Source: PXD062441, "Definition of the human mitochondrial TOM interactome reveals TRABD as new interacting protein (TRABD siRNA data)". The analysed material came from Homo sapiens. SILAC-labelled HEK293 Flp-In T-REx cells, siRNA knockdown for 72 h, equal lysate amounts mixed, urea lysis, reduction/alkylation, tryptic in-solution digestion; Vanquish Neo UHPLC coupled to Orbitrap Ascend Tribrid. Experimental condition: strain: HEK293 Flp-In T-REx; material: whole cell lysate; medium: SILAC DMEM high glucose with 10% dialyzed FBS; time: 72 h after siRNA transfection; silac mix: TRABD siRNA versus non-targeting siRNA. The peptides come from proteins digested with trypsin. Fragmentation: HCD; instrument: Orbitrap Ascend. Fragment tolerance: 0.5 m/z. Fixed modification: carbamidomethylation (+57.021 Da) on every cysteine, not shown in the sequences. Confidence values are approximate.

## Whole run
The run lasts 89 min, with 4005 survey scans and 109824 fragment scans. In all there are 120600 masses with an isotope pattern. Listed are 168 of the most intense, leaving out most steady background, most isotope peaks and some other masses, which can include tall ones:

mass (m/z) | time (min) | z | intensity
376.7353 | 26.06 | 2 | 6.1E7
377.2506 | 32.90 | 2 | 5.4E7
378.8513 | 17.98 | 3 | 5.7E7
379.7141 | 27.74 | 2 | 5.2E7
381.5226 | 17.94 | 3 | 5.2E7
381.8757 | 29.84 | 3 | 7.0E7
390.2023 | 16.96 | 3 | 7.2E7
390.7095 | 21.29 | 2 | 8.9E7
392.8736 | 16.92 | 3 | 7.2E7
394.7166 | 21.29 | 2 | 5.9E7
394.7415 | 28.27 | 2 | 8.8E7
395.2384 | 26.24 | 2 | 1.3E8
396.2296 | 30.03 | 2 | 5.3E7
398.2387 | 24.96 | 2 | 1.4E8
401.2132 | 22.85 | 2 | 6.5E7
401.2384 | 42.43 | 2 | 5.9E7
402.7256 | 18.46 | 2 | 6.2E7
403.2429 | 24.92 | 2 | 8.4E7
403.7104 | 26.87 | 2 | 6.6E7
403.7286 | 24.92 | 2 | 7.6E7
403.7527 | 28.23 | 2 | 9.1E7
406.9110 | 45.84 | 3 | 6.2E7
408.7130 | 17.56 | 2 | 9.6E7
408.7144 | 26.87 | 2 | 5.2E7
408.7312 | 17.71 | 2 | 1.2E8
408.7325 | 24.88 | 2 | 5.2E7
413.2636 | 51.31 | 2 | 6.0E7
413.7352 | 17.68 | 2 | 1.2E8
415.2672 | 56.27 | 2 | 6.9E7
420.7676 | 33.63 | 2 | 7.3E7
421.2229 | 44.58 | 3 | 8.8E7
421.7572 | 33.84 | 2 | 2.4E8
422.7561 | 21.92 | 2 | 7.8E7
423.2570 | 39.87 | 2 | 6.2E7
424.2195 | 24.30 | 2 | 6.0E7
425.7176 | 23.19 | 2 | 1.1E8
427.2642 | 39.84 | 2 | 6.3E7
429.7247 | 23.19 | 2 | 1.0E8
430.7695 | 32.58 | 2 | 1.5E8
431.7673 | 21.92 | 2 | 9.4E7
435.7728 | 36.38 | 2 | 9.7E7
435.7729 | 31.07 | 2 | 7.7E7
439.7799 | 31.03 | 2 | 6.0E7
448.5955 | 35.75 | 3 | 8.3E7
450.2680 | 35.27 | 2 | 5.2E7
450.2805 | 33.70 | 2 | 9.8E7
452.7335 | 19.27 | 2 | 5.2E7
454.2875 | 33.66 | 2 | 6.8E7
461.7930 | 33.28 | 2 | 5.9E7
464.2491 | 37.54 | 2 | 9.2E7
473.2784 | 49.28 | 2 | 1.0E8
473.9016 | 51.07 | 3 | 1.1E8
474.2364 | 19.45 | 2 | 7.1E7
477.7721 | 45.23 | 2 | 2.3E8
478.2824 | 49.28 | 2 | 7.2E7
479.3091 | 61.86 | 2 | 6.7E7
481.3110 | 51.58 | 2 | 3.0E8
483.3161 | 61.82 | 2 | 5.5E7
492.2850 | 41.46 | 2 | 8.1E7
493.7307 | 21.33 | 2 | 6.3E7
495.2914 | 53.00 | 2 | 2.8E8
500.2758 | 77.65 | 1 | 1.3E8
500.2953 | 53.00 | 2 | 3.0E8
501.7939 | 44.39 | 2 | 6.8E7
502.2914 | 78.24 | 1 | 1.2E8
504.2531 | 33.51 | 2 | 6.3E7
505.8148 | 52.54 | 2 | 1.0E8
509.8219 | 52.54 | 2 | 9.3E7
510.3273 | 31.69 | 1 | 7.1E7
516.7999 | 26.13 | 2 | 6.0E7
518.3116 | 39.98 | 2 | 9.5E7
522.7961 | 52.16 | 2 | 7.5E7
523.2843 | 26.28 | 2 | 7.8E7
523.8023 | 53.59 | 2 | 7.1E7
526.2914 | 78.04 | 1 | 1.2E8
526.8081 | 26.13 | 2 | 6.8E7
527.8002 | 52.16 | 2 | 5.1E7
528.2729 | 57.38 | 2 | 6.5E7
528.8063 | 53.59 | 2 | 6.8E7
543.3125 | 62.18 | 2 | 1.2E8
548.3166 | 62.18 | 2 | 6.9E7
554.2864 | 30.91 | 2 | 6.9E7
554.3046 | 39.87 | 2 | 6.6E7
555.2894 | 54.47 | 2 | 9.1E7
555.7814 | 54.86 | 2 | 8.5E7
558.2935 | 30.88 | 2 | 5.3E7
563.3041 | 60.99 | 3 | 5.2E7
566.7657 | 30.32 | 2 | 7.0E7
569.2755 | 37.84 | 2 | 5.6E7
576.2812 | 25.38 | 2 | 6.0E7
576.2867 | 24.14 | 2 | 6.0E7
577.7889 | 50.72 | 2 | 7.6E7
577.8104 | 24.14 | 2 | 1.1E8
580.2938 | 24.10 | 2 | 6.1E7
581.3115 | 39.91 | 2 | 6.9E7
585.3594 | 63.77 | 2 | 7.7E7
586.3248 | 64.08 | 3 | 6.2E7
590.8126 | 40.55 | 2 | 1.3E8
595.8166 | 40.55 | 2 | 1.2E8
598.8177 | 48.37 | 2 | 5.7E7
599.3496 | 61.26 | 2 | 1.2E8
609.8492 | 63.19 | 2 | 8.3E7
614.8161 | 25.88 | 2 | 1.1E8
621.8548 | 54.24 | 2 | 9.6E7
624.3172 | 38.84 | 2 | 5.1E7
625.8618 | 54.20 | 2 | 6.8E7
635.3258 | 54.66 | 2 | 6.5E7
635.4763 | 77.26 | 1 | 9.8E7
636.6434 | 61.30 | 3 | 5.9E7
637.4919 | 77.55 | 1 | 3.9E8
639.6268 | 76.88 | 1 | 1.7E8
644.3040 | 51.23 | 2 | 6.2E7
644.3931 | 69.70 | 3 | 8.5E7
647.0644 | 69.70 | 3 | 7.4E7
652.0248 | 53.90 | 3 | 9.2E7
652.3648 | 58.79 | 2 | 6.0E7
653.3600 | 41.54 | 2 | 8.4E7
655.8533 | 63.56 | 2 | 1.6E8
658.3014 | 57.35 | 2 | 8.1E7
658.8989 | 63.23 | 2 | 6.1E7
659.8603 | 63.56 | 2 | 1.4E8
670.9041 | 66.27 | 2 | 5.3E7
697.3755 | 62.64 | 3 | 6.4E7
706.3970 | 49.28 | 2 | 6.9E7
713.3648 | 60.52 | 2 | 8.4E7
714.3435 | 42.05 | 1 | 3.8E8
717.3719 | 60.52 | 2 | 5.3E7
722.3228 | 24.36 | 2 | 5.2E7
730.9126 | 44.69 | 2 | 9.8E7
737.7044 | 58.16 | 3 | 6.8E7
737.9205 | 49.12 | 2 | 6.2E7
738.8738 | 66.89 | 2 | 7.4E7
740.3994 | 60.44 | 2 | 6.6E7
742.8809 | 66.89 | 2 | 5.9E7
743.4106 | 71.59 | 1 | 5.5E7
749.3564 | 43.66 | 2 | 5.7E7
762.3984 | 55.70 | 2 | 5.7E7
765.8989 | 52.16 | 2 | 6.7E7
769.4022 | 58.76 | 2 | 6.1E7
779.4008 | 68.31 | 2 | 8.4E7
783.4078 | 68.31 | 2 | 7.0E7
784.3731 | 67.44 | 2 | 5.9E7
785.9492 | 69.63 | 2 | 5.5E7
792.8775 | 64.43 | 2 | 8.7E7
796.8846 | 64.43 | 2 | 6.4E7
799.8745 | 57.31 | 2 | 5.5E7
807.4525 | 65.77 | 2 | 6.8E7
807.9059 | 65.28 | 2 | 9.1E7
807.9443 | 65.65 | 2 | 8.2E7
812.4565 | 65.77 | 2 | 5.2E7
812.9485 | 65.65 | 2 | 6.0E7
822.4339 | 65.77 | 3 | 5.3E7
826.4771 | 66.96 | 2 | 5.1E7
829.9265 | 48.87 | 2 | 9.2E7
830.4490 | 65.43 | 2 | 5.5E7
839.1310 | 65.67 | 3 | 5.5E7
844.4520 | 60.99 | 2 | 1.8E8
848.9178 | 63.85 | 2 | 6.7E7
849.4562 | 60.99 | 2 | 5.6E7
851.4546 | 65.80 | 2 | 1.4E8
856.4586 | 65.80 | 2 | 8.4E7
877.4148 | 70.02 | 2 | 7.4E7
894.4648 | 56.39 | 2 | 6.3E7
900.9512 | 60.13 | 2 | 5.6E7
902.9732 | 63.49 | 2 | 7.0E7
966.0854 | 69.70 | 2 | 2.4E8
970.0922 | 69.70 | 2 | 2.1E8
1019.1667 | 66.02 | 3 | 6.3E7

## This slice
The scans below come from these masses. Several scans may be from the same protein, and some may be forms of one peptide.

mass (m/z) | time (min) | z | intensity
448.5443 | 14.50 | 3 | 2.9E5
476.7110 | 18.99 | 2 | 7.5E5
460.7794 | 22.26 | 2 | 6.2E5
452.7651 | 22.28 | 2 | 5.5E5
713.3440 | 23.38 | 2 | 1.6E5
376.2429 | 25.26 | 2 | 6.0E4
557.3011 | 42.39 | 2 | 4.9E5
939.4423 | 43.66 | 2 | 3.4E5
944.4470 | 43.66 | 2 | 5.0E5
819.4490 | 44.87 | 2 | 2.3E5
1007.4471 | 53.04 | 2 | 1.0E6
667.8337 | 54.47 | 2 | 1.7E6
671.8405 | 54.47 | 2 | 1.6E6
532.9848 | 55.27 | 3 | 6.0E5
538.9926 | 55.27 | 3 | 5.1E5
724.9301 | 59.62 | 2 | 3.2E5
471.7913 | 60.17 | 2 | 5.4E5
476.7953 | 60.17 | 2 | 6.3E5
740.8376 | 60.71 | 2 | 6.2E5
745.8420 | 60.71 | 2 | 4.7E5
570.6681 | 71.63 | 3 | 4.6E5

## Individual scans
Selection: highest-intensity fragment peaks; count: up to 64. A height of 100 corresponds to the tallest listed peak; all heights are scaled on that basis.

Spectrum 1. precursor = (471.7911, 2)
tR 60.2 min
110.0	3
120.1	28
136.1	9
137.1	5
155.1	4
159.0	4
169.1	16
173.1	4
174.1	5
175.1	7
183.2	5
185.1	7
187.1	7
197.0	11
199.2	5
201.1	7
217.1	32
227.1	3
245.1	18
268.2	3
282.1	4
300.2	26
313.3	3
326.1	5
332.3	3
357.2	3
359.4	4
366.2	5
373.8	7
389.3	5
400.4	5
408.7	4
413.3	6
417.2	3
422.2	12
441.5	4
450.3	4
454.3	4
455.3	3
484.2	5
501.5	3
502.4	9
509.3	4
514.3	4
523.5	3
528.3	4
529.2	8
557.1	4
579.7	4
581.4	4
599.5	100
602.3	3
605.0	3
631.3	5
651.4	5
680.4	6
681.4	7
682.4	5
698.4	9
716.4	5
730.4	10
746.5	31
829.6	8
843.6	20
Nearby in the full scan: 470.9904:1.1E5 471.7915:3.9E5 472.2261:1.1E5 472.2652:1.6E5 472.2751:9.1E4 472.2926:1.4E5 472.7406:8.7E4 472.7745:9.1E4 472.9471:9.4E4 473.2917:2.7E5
Peptide candidates: {"VPFPLTLR": 0.99}
Protein: ER membrane protein complex subunit 3 (EMC3, Q9P0I2)
Annotation: F immonium = 120.1, a2+ = 169.1, y1+ = 175.1, b2+ = 197.0, y5++ = 300.2, y3+ = 389.3, y7++ = 422.2, y4+ = 502.4, y5-H2O+ = 581.4, y5+ = 599.5, y6+ = 746.5, y7+ = 843.6

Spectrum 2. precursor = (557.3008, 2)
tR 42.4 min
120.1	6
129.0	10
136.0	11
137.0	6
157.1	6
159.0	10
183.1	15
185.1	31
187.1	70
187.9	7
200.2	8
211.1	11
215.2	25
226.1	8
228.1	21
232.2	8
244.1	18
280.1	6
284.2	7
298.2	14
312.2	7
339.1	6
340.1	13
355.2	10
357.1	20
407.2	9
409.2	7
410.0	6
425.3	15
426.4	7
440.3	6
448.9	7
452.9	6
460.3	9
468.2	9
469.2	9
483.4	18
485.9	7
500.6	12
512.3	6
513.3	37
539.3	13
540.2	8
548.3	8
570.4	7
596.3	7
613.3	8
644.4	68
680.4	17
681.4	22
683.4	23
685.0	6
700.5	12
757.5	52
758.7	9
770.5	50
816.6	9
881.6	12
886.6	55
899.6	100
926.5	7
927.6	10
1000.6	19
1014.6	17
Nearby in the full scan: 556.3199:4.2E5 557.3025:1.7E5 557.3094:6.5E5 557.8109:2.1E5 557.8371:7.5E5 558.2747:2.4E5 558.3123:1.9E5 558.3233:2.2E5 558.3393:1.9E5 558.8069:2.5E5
Peptide candidates: {"LNELMSQIR(+10.01)": 0.99}
Protein: Nucleoporin p54 (NUP54, Q7Z3B4)
Annotation: y1+ = 185.1, a2+ = 200.2, b2-NH3+ = 211.1, b2+ = 228.1, y2-H2O+ = 280.1, y2+ = 298.2, b3-H2O+ = 339.1, b3-NH3+ = 340.1, b3+ = 357.1, y3-NH3+ = 409.2, y4+ = 513.3, p-H2O++ = 548.3, y5+ = 644.4, y6+ = 757.5, b7+ = 816.6, y7+ = 886.6, y8+ = 1000.6

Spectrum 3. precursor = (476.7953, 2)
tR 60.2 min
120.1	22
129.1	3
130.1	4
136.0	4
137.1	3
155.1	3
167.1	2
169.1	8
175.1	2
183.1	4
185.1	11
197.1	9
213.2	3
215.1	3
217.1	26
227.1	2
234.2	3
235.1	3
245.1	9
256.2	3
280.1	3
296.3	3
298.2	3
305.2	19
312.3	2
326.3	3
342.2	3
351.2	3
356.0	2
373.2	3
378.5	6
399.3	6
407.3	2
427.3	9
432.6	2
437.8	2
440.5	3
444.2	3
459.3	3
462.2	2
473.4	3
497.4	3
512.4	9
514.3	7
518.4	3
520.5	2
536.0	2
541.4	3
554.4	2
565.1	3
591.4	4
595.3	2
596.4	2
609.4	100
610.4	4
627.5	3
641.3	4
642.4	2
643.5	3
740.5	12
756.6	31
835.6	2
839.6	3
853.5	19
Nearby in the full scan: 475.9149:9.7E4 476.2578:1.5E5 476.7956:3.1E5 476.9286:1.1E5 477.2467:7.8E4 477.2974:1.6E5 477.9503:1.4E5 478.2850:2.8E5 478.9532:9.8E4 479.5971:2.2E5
Compared with scan 1, this peptide measures about 10.01 Da heavier. Shared peaks include scan 1's b2+. Shifted by that mass, divided by the ion's charge: scan 1's y1+ to 185.1, y3+ to 399.3, y4+ to 512.4, y5+ to 609.4, y5++ to 305.2.
Peptide candidates: {"VPFPLTLR(+10.01)": 0.99}
Protein: ER membrane protein complex subunit 3 (EMC3, Q9P0I2)
Annotation: F immonium = 120.1, y1-H2O+ = 167.1, a2+ = 169.1, y1+ = 185.1, b2+ = 197.1, y2+ = 298.2, y5++ = 305.2, b3-H2O+ = 326.3, y3+ = 399.3, y7++ = 427.3, y4+ = 512.4, b5+ = 554.4, y5-H2O+ = 591.4, y5+ = 609.4, y5+ M+1 = 610.4, a7+ = 740.5, y6+ = 756.6, y7+ = 853.5

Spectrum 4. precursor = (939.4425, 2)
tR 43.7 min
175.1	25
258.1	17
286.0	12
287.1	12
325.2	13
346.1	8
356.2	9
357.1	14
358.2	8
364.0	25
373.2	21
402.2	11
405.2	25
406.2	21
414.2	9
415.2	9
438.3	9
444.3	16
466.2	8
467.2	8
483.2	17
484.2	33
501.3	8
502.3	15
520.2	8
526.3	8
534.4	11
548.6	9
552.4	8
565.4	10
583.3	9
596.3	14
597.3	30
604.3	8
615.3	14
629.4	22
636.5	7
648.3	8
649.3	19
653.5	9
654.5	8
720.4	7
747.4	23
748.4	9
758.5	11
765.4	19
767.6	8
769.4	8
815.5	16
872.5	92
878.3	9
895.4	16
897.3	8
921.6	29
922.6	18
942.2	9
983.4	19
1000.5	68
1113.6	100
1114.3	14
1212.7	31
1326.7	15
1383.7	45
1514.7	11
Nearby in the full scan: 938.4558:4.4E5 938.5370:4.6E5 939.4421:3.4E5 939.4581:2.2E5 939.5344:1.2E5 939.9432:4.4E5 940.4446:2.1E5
Peptide candidates: {"EAYMGNVLQGGEGQAPTR": 0.99}
Protein: Acetyl-CoA acetyltransferase, mitochondrial (ACAT1, P24752)
Annotation: y1+ = 175.1, b3-H2O+ = 346.1, y3-NH3+ = 356.2, b3+ = 364.0, y3+ = 373.2, y4+ = 444.3, b5+ = 552.4, y6+ = 629.4, b6-H2O+ = 648.3, b6-NH3+ = 649.3, b7-H2O+ = 747.4, y7+ = 758.5, b7+ = 765.4, y8+ = 815.5, y9+ = 872.5, b8+ = 878.3, y10-NH3+ = 983.4, y10+ = 1000.5, y11+ = 1113.6, y12+ = 1212.7, y13+ = 1326.7, y14+ = 1383.7, y15+ = 1514.7

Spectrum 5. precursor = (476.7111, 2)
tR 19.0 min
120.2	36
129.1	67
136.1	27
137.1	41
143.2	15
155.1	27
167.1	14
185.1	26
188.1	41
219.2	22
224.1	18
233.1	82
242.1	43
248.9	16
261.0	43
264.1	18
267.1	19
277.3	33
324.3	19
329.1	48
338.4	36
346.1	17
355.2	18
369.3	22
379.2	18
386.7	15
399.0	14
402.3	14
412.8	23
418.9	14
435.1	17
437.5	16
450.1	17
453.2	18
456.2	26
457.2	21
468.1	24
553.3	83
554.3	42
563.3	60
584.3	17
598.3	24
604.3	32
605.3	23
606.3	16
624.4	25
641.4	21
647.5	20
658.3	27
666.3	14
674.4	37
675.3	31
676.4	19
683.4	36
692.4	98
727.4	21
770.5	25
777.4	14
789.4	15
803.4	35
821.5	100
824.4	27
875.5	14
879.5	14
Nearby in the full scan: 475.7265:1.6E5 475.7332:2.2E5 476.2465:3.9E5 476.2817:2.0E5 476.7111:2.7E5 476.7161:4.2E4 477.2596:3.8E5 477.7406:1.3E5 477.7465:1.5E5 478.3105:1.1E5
Peptide candidates: {"MEESFSSK(+8.01)": 0.99}
Protein: Lamina-associated polypeptide 2, isoforms beta/gamma (TMPO, P42167)
Annotation: F immonium = 120.2, y1-H2O+ = 137.1, y1+ = 155.1, y2-H2O+ = 224.1, a2+ = 233.1, y2+ = 242.1, b2+ = 261.0, y3+ = 329.1, y5+ = 563.3, y6+ = 692.4, y7+ = 821.5

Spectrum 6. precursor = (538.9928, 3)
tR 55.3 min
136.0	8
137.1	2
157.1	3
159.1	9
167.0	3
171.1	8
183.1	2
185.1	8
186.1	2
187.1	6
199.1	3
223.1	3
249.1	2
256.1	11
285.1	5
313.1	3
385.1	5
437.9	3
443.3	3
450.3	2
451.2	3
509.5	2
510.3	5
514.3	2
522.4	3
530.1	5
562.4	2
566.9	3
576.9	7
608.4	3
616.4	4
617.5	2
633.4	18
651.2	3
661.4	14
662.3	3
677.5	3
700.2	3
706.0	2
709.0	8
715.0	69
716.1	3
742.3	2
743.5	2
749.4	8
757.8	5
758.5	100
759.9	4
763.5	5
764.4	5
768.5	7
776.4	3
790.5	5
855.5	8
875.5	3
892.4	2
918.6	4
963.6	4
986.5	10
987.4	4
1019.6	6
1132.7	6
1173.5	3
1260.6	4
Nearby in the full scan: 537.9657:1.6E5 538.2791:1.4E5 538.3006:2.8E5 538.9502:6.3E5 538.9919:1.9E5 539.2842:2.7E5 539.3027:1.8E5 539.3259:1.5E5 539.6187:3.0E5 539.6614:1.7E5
Peptide candidates: {"VVNAVLTQIDQIK(+8.01)R(+10.01)": 0.99}
Protein: Pachytene checkpoint protein 2 homolog (TRIP13, Q15645)
Annotation: a2+ = 171.1, y1+ = 185.1, b2+ = 199.1, a3+ = 285.1, b3+ = 313.1, y8++ = 510.3, y4+ = 562.4, y9++ = 566.9, y10++ = 616.4, y5+ = 677.5, y12++ = 709.0, y13-H2O++ = 749.4, y13++ = 758.5, y6+ = 790.5, y7+ = 918.6, y8+ = 1019.6, y9+ = 1132.7

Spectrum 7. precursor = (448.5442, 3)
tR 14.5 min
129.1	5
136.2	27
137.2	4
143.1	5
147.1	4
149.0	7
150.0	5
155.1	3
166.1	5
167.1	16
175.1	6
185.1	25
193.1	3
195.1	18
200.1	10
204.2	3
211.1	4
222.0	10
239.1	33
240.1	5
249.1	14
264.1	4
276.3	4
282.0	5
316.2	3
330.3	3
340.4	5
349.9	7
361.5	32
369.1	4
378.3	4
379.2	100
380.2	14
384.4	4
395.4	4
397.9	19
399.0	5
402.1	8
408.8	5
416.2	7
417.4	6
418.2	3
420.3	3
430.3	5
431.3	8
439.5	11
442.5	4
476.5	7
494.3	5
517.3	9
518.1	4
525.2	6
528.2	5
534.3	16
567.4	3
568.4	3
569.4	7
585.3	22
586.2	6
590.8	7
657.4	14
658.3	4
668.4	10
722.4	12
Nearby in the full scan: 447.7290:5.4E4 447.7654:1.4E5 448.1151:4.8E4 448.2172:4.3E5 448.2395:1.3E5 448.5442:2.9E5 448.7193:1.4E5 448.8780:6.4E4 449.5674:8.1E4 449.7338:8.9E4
Peptide candidates: {"YIDTEHGGSQAR(+10.01)": 0.99}
Protein: Protein transport protein Sec23A (SEC23A, Q15436)
Annotation: Y immonium = 136.2, y1-H2O+ = 167.1, y1+ = 185.1, y2-NH3+ = 239.1, a2+ = 249.1, y7++ = 361.5, y5+ = 528.2, y10++ = 534.3, y6+ = 585.3, y6+ M+1 = 586.2, y7+ = 722.4

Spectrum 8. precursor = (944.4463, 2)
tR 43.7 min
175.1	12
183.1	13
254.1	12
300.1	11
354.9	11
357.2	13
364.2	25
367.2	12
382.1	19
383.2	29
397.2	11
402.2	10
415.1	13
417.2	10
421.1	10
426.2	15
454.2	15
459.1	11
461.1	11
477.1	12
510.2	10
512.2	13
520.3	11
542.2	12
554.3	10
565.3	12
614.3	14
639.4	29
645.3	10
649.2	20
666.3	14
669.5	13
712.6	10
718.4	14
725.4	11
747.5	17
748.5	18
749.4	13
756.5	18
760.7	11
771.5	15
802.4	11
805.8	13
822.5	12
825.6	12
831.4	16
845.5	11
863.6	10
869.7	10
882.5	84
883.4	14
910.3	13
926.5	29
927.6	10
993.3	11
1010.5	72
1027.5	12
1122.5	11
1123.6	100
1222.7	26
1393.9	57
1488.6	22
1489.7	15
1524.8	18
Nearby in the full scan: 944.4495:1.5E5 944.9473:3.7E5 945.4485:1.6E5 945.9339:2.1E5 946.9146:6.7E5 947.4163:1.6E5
Relative to scan 4, the neutral mass is about 10.01 Da heavier. Recurring here: that scan's b3+. Shifted by that mass: that scan's y3+ to 383.2, y4+ to 454.2, y6+ to 639.4, y9+ to 882.5, y10+ to 1010.5.
Peptide candidates: {"EAYMGNVLQGGEGQAPTR(+10.01)": 0.99}
Protein: Acetyl-CoA acetyltransferase, mitochondrial (ACAT1, P24752)
Annotation: b2-H2O+ = 183.1, b3+ = 364.2, y3+ = 383.2, y4+ = 454.2, y5-NH3+ = 565.3, y6+ = 639.4, b6-NH3+ = 649.2, b6+ = 666.3, y9+ = 882.5, y9+ M+1 = 883.4, y10+ = 1010.5, y11+ = 1123.6, y12+ = 1222.7, y14+ = 1393.9, b15-NH3+ = 1488.6, b15-NH3+ M+1 = 1489.7, y15+ = 1524.8

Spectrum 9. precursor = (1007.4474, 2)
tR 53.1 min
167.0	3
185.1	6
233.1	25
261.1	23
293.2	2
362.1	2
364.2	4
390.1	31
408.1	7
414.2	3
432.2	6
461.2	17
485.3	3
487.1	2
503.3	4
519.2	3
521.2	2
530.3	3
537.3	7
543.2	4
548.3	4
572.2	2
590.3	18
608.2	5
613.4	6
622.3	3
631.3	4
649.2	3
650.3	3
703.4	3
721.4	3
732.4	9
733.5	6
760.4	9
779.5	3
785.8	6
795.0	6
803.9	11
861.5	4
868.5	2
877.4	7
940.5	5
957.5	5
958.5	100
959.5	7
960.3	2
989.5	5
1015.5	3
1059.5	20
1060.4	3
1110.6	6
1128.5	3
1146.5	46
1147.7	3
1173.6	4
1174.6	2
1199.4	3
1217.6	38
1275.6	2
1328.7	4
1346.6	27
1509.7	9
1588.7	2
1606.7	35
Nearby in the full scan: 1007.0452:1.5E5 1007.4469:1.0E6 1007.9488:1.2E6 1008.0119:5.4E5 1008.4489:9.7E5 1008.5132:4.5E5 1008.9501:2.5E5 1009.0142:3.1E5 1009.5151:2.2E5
Peptide candidates: {"EMFPYEASTPTGISASCR(+10.01)": 0.99}
Protein: Lamina-associated polypeptide 2, isoforms beta/gamma (TMPO, P42167)
Annotation: y1+ = 185.1, a2+ = 233.1, b2+ = 261.1, b3-H2O+ = 390.1, b3+ = 408.1, y3-H2O+ = 414.2, y3+ = 432.2, y4-H2O+ = 485.3, y4+ = 503.3, y10++ = 530.3, y5-H2O+ = 572.2, y5+ = 590.3, y6+ = 703.4, y7+ = 760.4, y15++ = 803.9, y8+ = 861.5, y16++ = 877.4, y9-H2O+ = 940.5, y9+ = 958.5, y9+ M+1 = 959.5, y10+ = 1059.5, y10+ M+1 = 1060.4, y11-H2O+ = 1128.5, y11+ = 1146.5, y11+ M+1 = 1147.7, y12+ = 1217.6, y13-H2O+ = 1328.7, y13+ = 1346.6, y14+ = 1509.7, y15-H2O+ = 1588.7, y15+ = 1606.7

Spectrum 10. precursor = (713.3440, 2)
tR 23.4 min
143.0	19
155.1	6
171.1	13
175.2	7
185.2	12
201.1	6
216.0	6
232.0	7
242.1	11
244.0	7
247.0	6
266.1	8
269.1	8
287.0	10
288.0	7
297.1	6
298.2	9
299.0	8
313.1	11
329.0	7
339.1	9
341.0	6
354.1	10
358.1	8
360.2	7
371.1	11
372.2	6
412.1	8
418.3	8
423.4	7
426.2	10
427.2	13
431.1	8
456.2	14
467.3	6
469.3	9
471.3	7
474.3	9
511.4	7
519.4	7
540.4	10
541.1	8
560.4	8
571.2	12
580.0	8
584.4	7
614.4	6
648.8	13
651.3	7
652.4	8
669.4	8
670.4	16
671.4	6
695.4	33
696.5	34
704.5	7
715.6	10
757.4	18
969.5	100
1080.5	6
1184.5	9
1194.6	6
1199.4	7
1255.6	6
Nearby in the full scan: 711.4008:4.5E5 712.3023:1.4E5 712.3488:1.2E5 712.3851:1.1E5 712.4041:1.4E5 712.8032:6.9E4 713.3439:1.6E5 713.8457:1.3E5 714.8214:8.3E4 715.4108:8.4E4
Peptide candidates: {"AVASQPDSVDAAER(+10.01)": 0.99}
Protein: 4'-phosphopantetheine phosphatase (PANK4, Q9NVE7)
Annotation: a2+ = 143.0, b2+ = 171.1, y1+ = 185.2, b3+ = 242.1, y2-NH3+ = 297.1, y4+ = 456.2, y10-H2O++ = 540.4, y5+ = 571.2, b7-H2O+ = 651.3, y6+ = 670.4, y6+ M+1 = 671.4, p-H2O++ = 704.5, y7+ = 757.4, y9+ = 969.5, y10-NH3+ = 1080.5, y11+ = 1184.5, y12+ = 1255.6

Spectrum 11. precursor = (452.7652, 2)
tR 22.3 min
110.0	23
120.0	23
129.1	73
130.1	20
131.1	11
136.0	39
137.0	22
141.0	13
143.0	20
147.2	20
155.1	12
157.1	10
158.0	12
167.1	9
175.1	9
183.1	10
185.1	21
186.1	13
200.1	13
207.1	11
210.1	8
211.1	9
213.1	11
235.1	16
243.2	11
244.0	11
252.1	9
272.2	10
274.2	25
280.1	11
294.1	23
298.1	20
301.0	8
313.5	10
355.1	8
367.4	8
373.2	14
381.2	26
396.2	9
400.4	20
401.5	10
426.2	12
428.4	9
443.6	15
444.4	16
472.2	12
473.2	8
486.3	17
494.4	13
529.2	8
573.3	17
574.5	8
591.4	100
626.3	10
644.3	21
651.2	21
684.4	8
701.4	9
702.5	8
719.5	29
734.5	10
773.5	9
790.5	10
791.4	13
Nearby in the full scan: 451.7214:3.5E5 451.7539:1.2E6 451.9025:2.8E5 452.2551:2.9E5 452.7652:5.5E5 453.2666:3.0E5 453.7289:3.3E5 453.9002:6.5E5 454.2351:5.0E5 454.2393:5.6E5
Peptide candidates: {"NAKPLSFK": 0.99}
Protein: Peptidyl-prolyl cis-trans isomerase FKBP3 (FKBP3, Q00688)
Annotation: F immonium = 120.0, y1-H2O+ = 129.1, y1+ = 147.2, a2+ = 158.0, b2+ = 186.1, y2+ = 294.1, y3+ = 381.2, y4+ = 494.4, y5-H2O+ = 573.3, y5-H2O+ M+1 = 574.5, y5+ = 591.4, y6-H2O+ = 701.4, y6+ = 719.5, y7-NH3+ = 773.5, y7+ = 790.5

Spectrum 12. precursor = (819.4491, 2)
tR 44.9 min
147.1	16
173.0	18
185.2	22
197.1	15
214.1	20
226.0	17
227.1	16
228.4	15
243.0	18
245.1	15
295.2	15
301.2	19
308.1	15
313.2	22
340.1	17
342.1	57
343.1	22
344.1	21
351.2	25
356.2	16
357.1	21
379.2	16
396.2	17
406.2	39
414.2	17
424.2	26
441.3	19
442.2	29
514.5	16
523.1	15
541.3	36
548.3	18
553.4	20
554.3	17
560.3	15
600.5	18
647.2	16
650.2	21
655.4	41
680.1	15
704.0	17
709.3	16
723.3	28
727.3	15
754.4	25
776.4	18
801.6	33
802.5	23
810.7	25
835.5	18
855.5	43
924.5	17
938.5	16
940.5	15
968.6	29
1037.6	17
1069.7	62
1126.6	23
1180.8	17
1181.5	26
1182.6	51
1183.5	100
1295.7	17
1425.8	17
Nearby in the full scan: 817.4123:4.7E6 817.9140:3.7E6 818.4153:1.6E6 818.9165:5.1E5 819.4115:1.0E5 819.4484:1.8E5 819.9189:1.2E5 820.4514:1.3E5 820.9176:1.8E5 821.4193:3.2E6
Peptide candidates: {"VLGGNQTLTVNVEGTK(+8.01)": 0.99}
Protein: Nucleoporin p54 (NUP54, Q7Z3B4)
Annotation: a2+ = 185.2, y3-H2O+ = 295.2, y3+ = 313.2, b5-NH3+ or y4-H2O+ = 424.2, b5+ = 441.3, y4+ = 442.2, y5+ = 541.3, y6+ = 655.4, y7+ = 754.4, p-H2O++ = 810.7, y8+ = 855.5, y9+ = 968.6, y10+ = 1069.7, y14+ = 1425.8

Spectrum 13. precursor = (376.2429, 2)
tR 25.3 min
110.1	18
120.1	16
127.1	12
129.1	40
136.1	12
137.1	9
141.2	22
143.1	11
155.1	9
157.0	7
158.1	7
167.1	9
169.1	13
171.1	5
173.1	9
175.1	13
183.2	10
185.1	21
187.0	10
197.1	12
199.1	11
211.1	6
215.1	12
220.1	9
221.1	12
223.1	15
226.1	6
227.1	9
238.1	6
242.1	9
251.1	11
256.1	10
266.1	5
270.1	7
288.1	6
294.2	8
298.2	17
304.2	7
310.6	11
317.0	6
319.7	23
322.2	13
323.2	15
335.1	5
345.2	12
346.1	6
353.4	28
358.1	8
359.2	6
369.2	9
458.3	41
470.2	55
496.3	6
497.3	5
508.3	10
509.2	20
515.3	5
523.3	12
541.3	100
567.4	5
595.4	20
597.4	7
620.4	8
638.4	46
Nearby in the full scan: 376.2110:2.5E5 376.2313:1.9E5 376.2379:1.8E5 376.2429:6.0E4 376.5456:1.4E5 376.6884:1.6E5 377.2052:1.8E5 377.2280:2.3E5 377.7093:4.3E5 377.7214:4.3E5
Peptide candidates: {"LATLPTK(+8.01)": 0.98}
Protein: Phosphatidylinositol 4-kinase beta (PI4KB, Q9UBF8)
Annotation: y1+ = 155.1, a2+ = 157.0, b2-H2O+ = 167.1, b2+ = 185.1, y2-H2O+ = 238.1, y2+ = 256.1, y3-H2O+ = 335.1, y3+ = 353.4, b5+ = 496.3, y5+ = 567.4, b6+ = 597.4, y6-H2O+ = 620.4, y6+ = 638.4

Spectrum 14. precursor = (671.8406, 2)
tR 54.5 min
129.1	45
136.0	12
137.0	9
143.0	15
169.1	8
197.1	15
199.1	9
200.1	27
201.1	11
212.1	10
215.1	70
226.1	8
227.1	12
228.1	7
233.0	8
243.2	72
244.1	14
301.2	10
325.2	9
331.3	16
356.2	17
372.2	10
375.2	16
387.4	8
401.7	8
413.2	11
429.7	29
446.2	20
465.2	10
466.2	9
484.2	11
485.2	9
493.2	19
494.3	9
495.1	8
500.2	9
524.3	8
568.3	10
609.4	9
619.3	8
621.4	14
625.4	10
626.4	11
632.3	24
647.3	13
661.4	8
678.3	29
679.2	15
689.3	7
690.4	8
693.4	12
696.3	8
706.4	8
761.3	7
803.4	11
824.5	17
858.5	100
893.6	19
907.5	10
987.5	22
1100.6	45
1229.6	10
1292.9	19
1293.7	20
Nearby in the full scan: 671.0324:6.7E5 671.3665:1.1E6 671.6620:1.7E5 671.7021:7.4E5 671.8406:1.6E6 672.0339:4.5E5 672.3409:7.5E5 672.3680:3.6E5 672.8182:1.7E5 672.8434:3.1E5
Peptide candidates: {"LEIEPEWAYGK(+8.01)": 0.99}
Protein: Peptidyl-prolyl cis-trans isomerase FKBP3 (FKBP3, Q00688)
Annotation: Y immonium = 136.0, y2+ = 212.1, a2+ = 215.1, b2+ = 243.2, b3+ = 356.2, y3+ = 375.2, y7++ = 429.7, y4+ = 446.2, y5+ = 632.3, b6-H2O+ = 693.4, y6+ = 761.3, y7+ = 858.5, y8+ = 987.5, y9+ = 1100.6, y10+ = 1229.6

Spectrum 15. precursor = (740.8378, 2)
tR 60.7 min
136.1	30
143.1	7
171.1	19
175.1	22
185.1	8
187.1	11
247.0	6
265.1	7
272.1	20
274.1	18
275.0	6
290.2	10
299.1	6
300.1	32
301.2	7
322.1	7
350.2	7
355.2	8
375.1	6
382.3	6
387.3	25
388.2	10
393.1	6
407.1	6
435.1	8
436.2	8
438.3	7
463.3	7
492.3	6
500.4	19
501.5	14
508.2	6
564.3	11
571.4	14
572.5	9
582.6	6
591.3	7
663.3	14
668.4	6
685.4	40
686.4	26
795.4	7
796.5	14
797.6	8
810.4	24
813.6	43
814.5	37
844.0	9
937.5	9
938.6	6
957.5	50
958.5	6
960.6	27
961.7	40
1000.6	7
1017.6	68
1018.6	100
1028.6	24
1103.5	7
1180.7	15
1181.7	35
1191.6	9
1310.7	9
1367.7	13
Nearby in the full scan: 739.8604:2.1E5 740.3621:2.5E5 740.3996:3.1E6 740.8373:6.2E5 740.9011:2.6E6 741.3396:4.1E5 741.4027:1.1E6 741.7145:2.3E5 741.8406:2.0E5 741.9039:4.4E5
Peptide candidates: {"MSAYAFFVQTCR": 0.99}
Protein: High mobility group protein B3 (HMGB3, O15347)
Annotation: Y immonium = 136.1, y1+ = 175.1, b3-H2O+ = 272.1, b3+ = 290.2, b4-H2O+ = 435.1, y4+ = 564.3, y5+ = 663.3, y6+ = 810.4, y7+ = 957.5, y7+ M+1 = 958.5, y8+ = 1028.6, y9+ = 1191.6

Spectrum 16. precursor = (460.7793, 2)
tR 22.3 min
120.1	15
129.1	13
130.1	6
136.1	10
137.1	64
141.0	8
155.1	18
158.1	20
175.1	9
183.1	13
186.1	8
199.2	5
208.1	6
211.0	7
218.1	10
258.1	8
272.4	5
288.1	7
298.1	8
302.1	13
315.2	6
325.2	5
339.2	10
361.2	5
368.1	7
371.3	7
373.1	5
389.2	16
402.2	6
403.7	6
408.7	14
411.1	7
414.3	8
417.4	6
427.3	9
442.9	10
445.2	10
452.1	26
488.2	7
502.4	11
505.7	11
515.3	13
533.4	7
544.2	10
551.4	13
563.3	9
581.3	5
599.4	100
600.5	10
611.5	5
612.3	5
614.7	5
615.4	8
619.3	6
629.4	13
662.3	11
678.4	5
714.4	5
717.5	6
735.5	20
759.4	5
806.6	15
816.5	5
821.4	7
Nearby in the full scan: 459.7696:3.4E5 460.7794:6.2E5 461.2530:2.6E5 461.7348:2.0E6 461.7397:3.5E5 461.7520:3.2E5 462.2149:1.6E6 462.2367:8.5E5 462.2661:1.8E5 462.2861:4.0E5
Relative to scan 11, the neutral mass is about 16.03 Da heavier. The peaks in common include that scan's b2+. Shifted by that mass: scan 11's y6+ to 735.5, y7+ to 806.6.
Peptide candidates: {"NAK(+8.01)PLSFK(+8.01)": 0.99}
Protein: Peptidyl-prolyl cis-trans isomerase FKBP3 (FKBP3, Q00688)
Annotation: F immonium = 120.1, y1-H2O+ = 137.1, y1+ = 155.1, a2+ = 158.1, b2+ = 186.1, y3-H2O+ = 371.3, y3+ = 389.2, b4-NH3+ = 402.2, y4+ = 502.4, b5-NH3+ = 515.3, y5+ = 599.4, y5+ M+1 = 600.5, b6+ = 619.3, y6-H2O+ = 717.5, y6+ = 735.5, y7+ = 806.6

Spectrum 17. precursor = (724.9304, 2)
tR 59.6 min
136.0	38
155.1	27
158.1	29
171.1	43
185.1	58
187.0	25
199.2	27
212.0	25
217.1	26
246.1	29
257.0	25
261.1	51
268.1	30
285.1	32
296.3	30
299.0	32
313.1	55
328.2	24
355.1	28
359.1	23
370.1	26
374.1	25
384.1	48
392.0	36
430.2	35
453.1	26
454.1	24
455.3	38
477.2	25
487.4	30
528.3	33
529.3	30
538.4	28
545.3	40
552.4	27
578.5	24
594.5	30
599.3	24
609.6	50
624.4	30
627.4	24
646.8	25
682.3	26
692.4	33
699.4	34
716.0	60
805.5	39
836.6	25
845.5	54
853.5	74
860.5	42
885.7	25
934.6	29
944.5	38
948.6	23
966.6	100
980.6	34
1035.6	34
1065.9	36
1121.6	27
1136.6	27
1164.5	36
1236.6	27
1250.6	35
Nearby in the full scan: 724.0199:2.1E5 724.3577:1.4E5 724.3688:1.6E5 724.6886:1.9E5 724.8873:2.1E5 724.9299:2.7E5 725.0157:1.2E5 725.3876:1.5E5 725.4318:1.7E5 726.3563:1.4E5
Against scan 6, this peptide measures about 166.11 Da lighter. Recurring here: scan 6's b2+ and b3+. Shifted by that mass: that scan's y6+ to 624.4 (y5+ here), y8+ to 853.5 (y7+ here), y9+ to 966.6 (y8+ here).
Peptide candidates: {"VVNAVLTQIDQIK(+8.01)": 0.99}
Protein: Pachytene checkpoint protein 2 homolog (TRIP13, Q15645)
Annotation: y1+ = 155.1, a2+ = 171.1, b2+ = 199.2, y2+ = 268.1, a3+ = 285.1, b3-NH3+ = 296.3, b3+ = 313.1, b4+ = 384.1, y5+ = 624.4, p-H2O++ = 716.0, y7+ = 853.5, y8-H2O+ = 948.6, y8+ = 966.6, b10-H2O+ = 1035.6, y9+ = 1065.9, y10+ = 1136.6, y11+ = 1250.6

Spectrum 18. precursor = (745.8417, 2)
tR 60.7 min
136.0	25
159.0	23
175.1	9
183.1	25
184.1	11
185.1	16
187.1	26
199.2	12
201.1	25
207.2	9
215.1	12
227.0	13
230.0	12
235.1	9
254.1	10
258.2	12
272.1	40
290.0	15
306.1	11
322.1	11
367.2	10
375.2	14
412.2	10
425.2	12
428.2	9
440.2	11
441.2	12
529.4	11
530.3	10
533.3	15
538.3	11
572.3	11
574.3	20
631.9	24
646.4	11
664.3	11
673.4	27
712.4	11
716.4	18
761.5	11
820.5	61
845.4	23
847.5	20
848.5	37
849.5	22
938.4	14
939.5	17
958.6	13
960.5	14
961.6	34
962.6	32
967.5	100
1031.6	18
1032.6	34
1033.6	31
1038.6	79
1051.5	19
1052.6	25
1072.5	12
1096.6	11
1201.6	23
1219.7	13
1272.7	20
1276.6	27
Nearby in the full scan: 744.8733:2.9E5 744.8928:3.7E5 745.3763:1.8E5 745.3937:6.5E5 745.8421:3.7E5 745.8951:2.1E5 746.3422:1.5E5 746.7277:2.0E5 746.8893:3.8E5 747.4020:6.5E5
Compared with scan 15, the neutral mass is about 10.01 Da heavier. Recurring here: scan 15's b3+. Moved by the same mass: scan 15's y1+ to 185.1, y4+ to 574.3, y5+ to 673.4, y6+ to 820.5, y7+ to 967.5.
Peptide candidates: {"MSAYAFFVQTCR(+10.01)": 0.99}
Protein: High mobility group protein B3 (HMGB3, O15347)
Annotation: Y immonium = 136.0, y1+ = 185.1, b2-H2O+ = 201.1, b3-H2O+ = 272.1, b3+ = 290.0, a4+ = 425.2, y4+ = 574.3, y5+ = 673.4, y6+ = 820.5, y7+ = 967.5, y8+ = 1038.6, y9+ = 1201.6, y10+ = 1272.7

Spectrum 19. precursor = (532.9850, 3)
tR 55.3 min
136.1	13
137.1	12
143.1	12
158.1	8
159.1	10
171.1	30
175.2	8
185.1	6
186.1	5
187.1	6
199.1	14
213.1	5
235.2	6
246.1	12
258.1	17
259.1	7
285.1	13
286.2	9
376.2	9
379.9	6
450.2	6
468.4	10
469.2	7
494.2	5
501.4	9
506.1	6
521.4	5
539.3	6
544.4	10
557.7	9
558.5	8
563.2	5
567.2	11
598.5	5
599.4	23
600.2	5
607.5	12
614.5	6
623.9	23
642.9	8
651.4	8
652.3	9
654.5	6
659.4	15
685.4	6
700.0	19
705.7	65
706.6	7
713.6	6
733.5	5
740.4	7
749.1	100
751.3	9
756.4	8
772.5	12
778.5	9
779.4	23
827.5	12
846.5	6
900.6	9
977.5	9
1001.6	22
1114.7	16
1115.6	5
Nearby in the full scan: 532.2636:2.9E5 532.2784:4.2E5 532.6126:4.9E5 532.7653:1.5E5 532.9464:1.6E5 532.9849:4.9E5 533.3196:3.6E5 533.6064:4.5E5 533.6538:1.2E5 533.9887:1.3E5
Against scan 6, the neutral mass is about 18.02 Da lighter. Shared peaks include scan 6's b2+. Moved by the same mass: scan 6's y4+ to 544.4, y5+ to 659.4, y6+ to 772.5, y7+ to 900.6, y8+ to 1001.6.
Peptide candidates: {"VVNAVLTQIDQIKR": 0.99}
Protein: Pachytene checkpoint protein 2 homolog (TRIP13, Q15645)
Annotation: y1-NH3+ = 158.1, a2+ = 171.1, y1+ = 175.2, b2+ = 199.1, a3+ or y2-H2O+ = 285.1, y8++ = 501.4, y4+ = 544.4, y9++ = 557.7, y10-H2O++ = 598.5, y10++ = 607.5, y11++ = 642.9, y5+ = 659.4, y12++ = 700.0, y13++ = 749.1, y6+ = 772.5, y7+ = 900.6, y8+ = 1001.6, y9+ = 1114.7, y9+ M+1 = 1115.6

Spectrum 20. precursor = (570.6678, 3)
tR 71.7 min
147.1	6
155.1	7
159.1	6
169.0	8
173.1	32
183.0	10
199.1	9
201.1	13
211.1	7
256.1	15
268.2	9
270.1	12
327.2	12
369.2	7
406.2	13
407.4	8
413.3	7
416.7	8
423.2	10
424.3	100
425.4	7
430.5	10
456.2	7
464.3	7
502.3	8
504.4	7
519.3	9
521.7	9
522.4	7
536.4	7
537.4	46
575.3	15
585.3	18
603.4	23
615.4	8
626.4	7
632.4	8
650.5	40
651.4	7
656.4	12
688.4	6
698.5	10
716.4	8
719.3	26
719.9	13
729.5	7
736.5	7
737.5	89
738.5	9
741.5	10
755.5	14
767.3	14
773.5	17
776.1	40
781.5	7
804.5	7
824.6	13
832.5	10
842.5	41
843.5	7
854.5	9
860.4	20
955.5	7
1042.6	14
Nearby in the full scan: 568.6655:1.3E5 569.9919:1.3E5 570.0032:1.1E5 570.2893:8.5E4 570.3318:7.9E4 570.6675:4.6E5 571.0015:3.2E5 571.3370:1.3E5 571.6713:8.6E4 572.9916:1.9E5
Peptide candidates: {"TPIGSFLGSLSLLPATK(+8.01)": 0.98}
Protein: Acetyl-CoA acetyltransferase, mitochondrial (ACAT1, P24752)
Annotation: y1+ = 155.1, b2+ = 199.1, y2+ = 256.1, y3+ = 327.2, b4+ = 369.2, y4-H2O+ = 406.2, y4+ = 424.3, y4+ M+1 = 425.4, b5+ = 456.2, y5-H2O+ = 519.3, y5+ = 537.4, a6+ = 575.3, b6-H2O+ = 585.3, b6+ = 603.4, y6-H2O+ = 632.4, y6+ = 650.5, y6+ M+1 = 651.4, a7+ = 688.4, b7-H2O+ = 698.5, b7+ = 716.4, y7+ = 737.5, y7+ M+1 = 738.5, b8-H2O+ = 755.5, b8+ = 773.5, b9-H2O+ = 842.5, b9-H2O+ M+1 = 843.5, b9+ = 860.4, b10-H2O+ = 955.5, b11-H2O+ = 1042.6

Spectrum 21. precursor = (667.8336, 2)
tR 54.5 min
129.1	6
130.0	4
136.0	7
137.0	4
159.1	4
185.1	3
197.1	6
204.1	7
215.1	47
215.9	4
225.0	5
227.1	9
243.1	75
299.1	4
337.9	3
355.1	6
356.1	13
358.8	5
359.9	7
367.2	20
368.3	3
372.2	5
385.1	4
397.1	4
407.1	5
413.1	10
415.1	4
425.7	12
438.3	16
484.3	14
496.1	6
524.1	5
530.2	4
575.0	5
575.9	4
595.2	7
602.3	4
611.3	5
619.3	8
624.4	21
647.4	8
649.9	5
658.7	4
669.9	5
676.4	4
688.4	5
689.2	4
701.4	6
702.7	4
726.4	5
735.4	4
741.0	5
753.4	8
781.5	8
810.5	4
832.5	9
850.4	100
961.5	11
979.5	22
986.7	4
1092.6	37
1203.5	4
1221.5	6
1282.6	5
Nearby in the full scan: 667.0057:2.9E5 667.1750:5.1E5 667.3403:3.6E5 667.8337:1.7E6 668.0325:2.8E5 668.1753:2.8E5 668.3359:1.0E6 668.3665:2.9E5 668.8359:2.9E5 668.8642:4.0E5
Compared with scan 14, this peptide measures about 8.01 Da lighter. The peaks in common include scan 14's b2+ and b3+. Shifted by that mass: that scan's y2+ to 204.1, y3+ to 367.2, y4+ to 438.3, y5+ to 624.4, y6+ to 753.4.
Peptide candidates: {"LEIEPEWAYGK": 0.99}
Protein: Peptidyl-prolyl cis-trans isomerase FKBP3 (FKBP3, Q00688)
Annotation: y1-H2O+ = 129.1, Y immonium = 136.0, W immonium = 159.1, y2+ = 204.1, a2+ = 215.1, b2-H2O+ = 225.0, b2+ = 243.1, b3+ = 356.1, y3+ = 367.2, y3+ M+1 = 368.3, y7++ = 425.7, y4+ = 438.3, y10++ = 611.3, y5+ = 624.4, y6-H2O+ = 735.4, y6+ = 753.4, y7+ = 850.4, y8-H2O+ = 961.5, y8+ = 979.5, y9+ = 1092.6, y10-H2O+ = 1203.5, y10+ = 1221.5

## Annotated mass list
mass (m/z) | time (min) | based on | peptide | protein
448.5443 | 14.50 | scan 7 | YIDTEHGGSQAR(+10.01) | SEC23A
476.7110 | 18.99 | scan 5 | MEESFSSK(+8.01) | TMPO
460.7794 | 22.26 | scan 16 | NAK(+8.01)PLSFK(+8.01) | FKBP3
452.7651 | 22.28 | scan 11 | NAKPLSFK | FKBP3
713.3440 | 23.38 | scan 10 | AVASQPDSVDAAER(+10.01) | PANK4
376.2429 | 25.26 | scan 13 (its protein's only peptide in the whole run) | LATLPTK(+8.01) | PI4KB (rests on one peptide)
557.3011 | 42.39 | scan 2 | LNELMSQIR(+10.01) | NUP54
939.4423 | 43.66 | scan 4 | EAYMGNVLQGGEGQAPTR | ACAT1
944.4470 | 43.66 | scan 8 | EAYMGNVLQGGEGQAPTR(+10.01) | ACAT1
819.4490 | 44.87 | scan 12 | VLGGNQTLTVNVEGTK(+8.01) | NUP54
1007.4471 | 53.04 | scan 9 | EMFPYEASTPTGISASCR(+10.01) | TMPO
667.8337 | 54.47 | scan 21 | LEIEPEWAYGK | FKBP3
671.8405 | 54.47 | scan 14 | LEIEPEWAYGK(+8.01) | FKBP3
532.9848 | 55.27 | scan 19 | VVNAVLTQIDQIKR | TRIP13
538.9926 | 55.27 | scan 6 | VVNAVLTQIDQIK(+8.01)R(+10.01) | TRIP13
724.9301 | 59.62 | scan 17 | VVNAVLTQIDQIK(+8.01) | TRIP13
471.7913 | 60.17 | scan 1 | VPFPLTLR | EMC3
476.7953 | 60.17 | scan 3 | VPFPLTLR(+10.01) | EMC3
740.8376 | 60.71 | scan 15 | MSAYAFFVQTCR | HMGB3
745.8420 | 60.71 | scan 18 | MSAYAFFVQTCR(+10.01) | HMGB3
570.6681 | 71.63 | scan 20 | TPIGSFLGSLSLLPATK(+8.01) | ACAT1

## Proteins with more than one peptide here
- Scans 2 and 12: 2 peptides of Nucleoporin p54 (NUP54, Q7Z3B4). These scans cover residues 216-231 and 431-439 of its 507 residues.
- Scans 4, 8 and 20: 2 peptides of Acetyl-CoA acetyltransferase, mitochondrial (ACAT1, P24752). These scans cover residues 50-66 and 88-105 of its 427 residues.
- Scans 5 and 9: 2 peptides of Lamina-associated polypeptide 2, isoforms beta/gamma (TMPO, P42167). These scans cover residues 347-364 and 382-389 of its 454 residues.
- Scans 6, 17 and 19: 2 peptides of Pachytene checkpoint protein 2 homolog (TRIP13, Q15645). These scans cover residues 276-289 of its 432 residues.
- Scans 11, 14, 16 and 21: 2 peptides of Peptidyl-prolyl cis-trans isomerase FKBP3 (FKBP3, Q00688). These scans cover residues 158-165 and 190-200 of its 224 residues.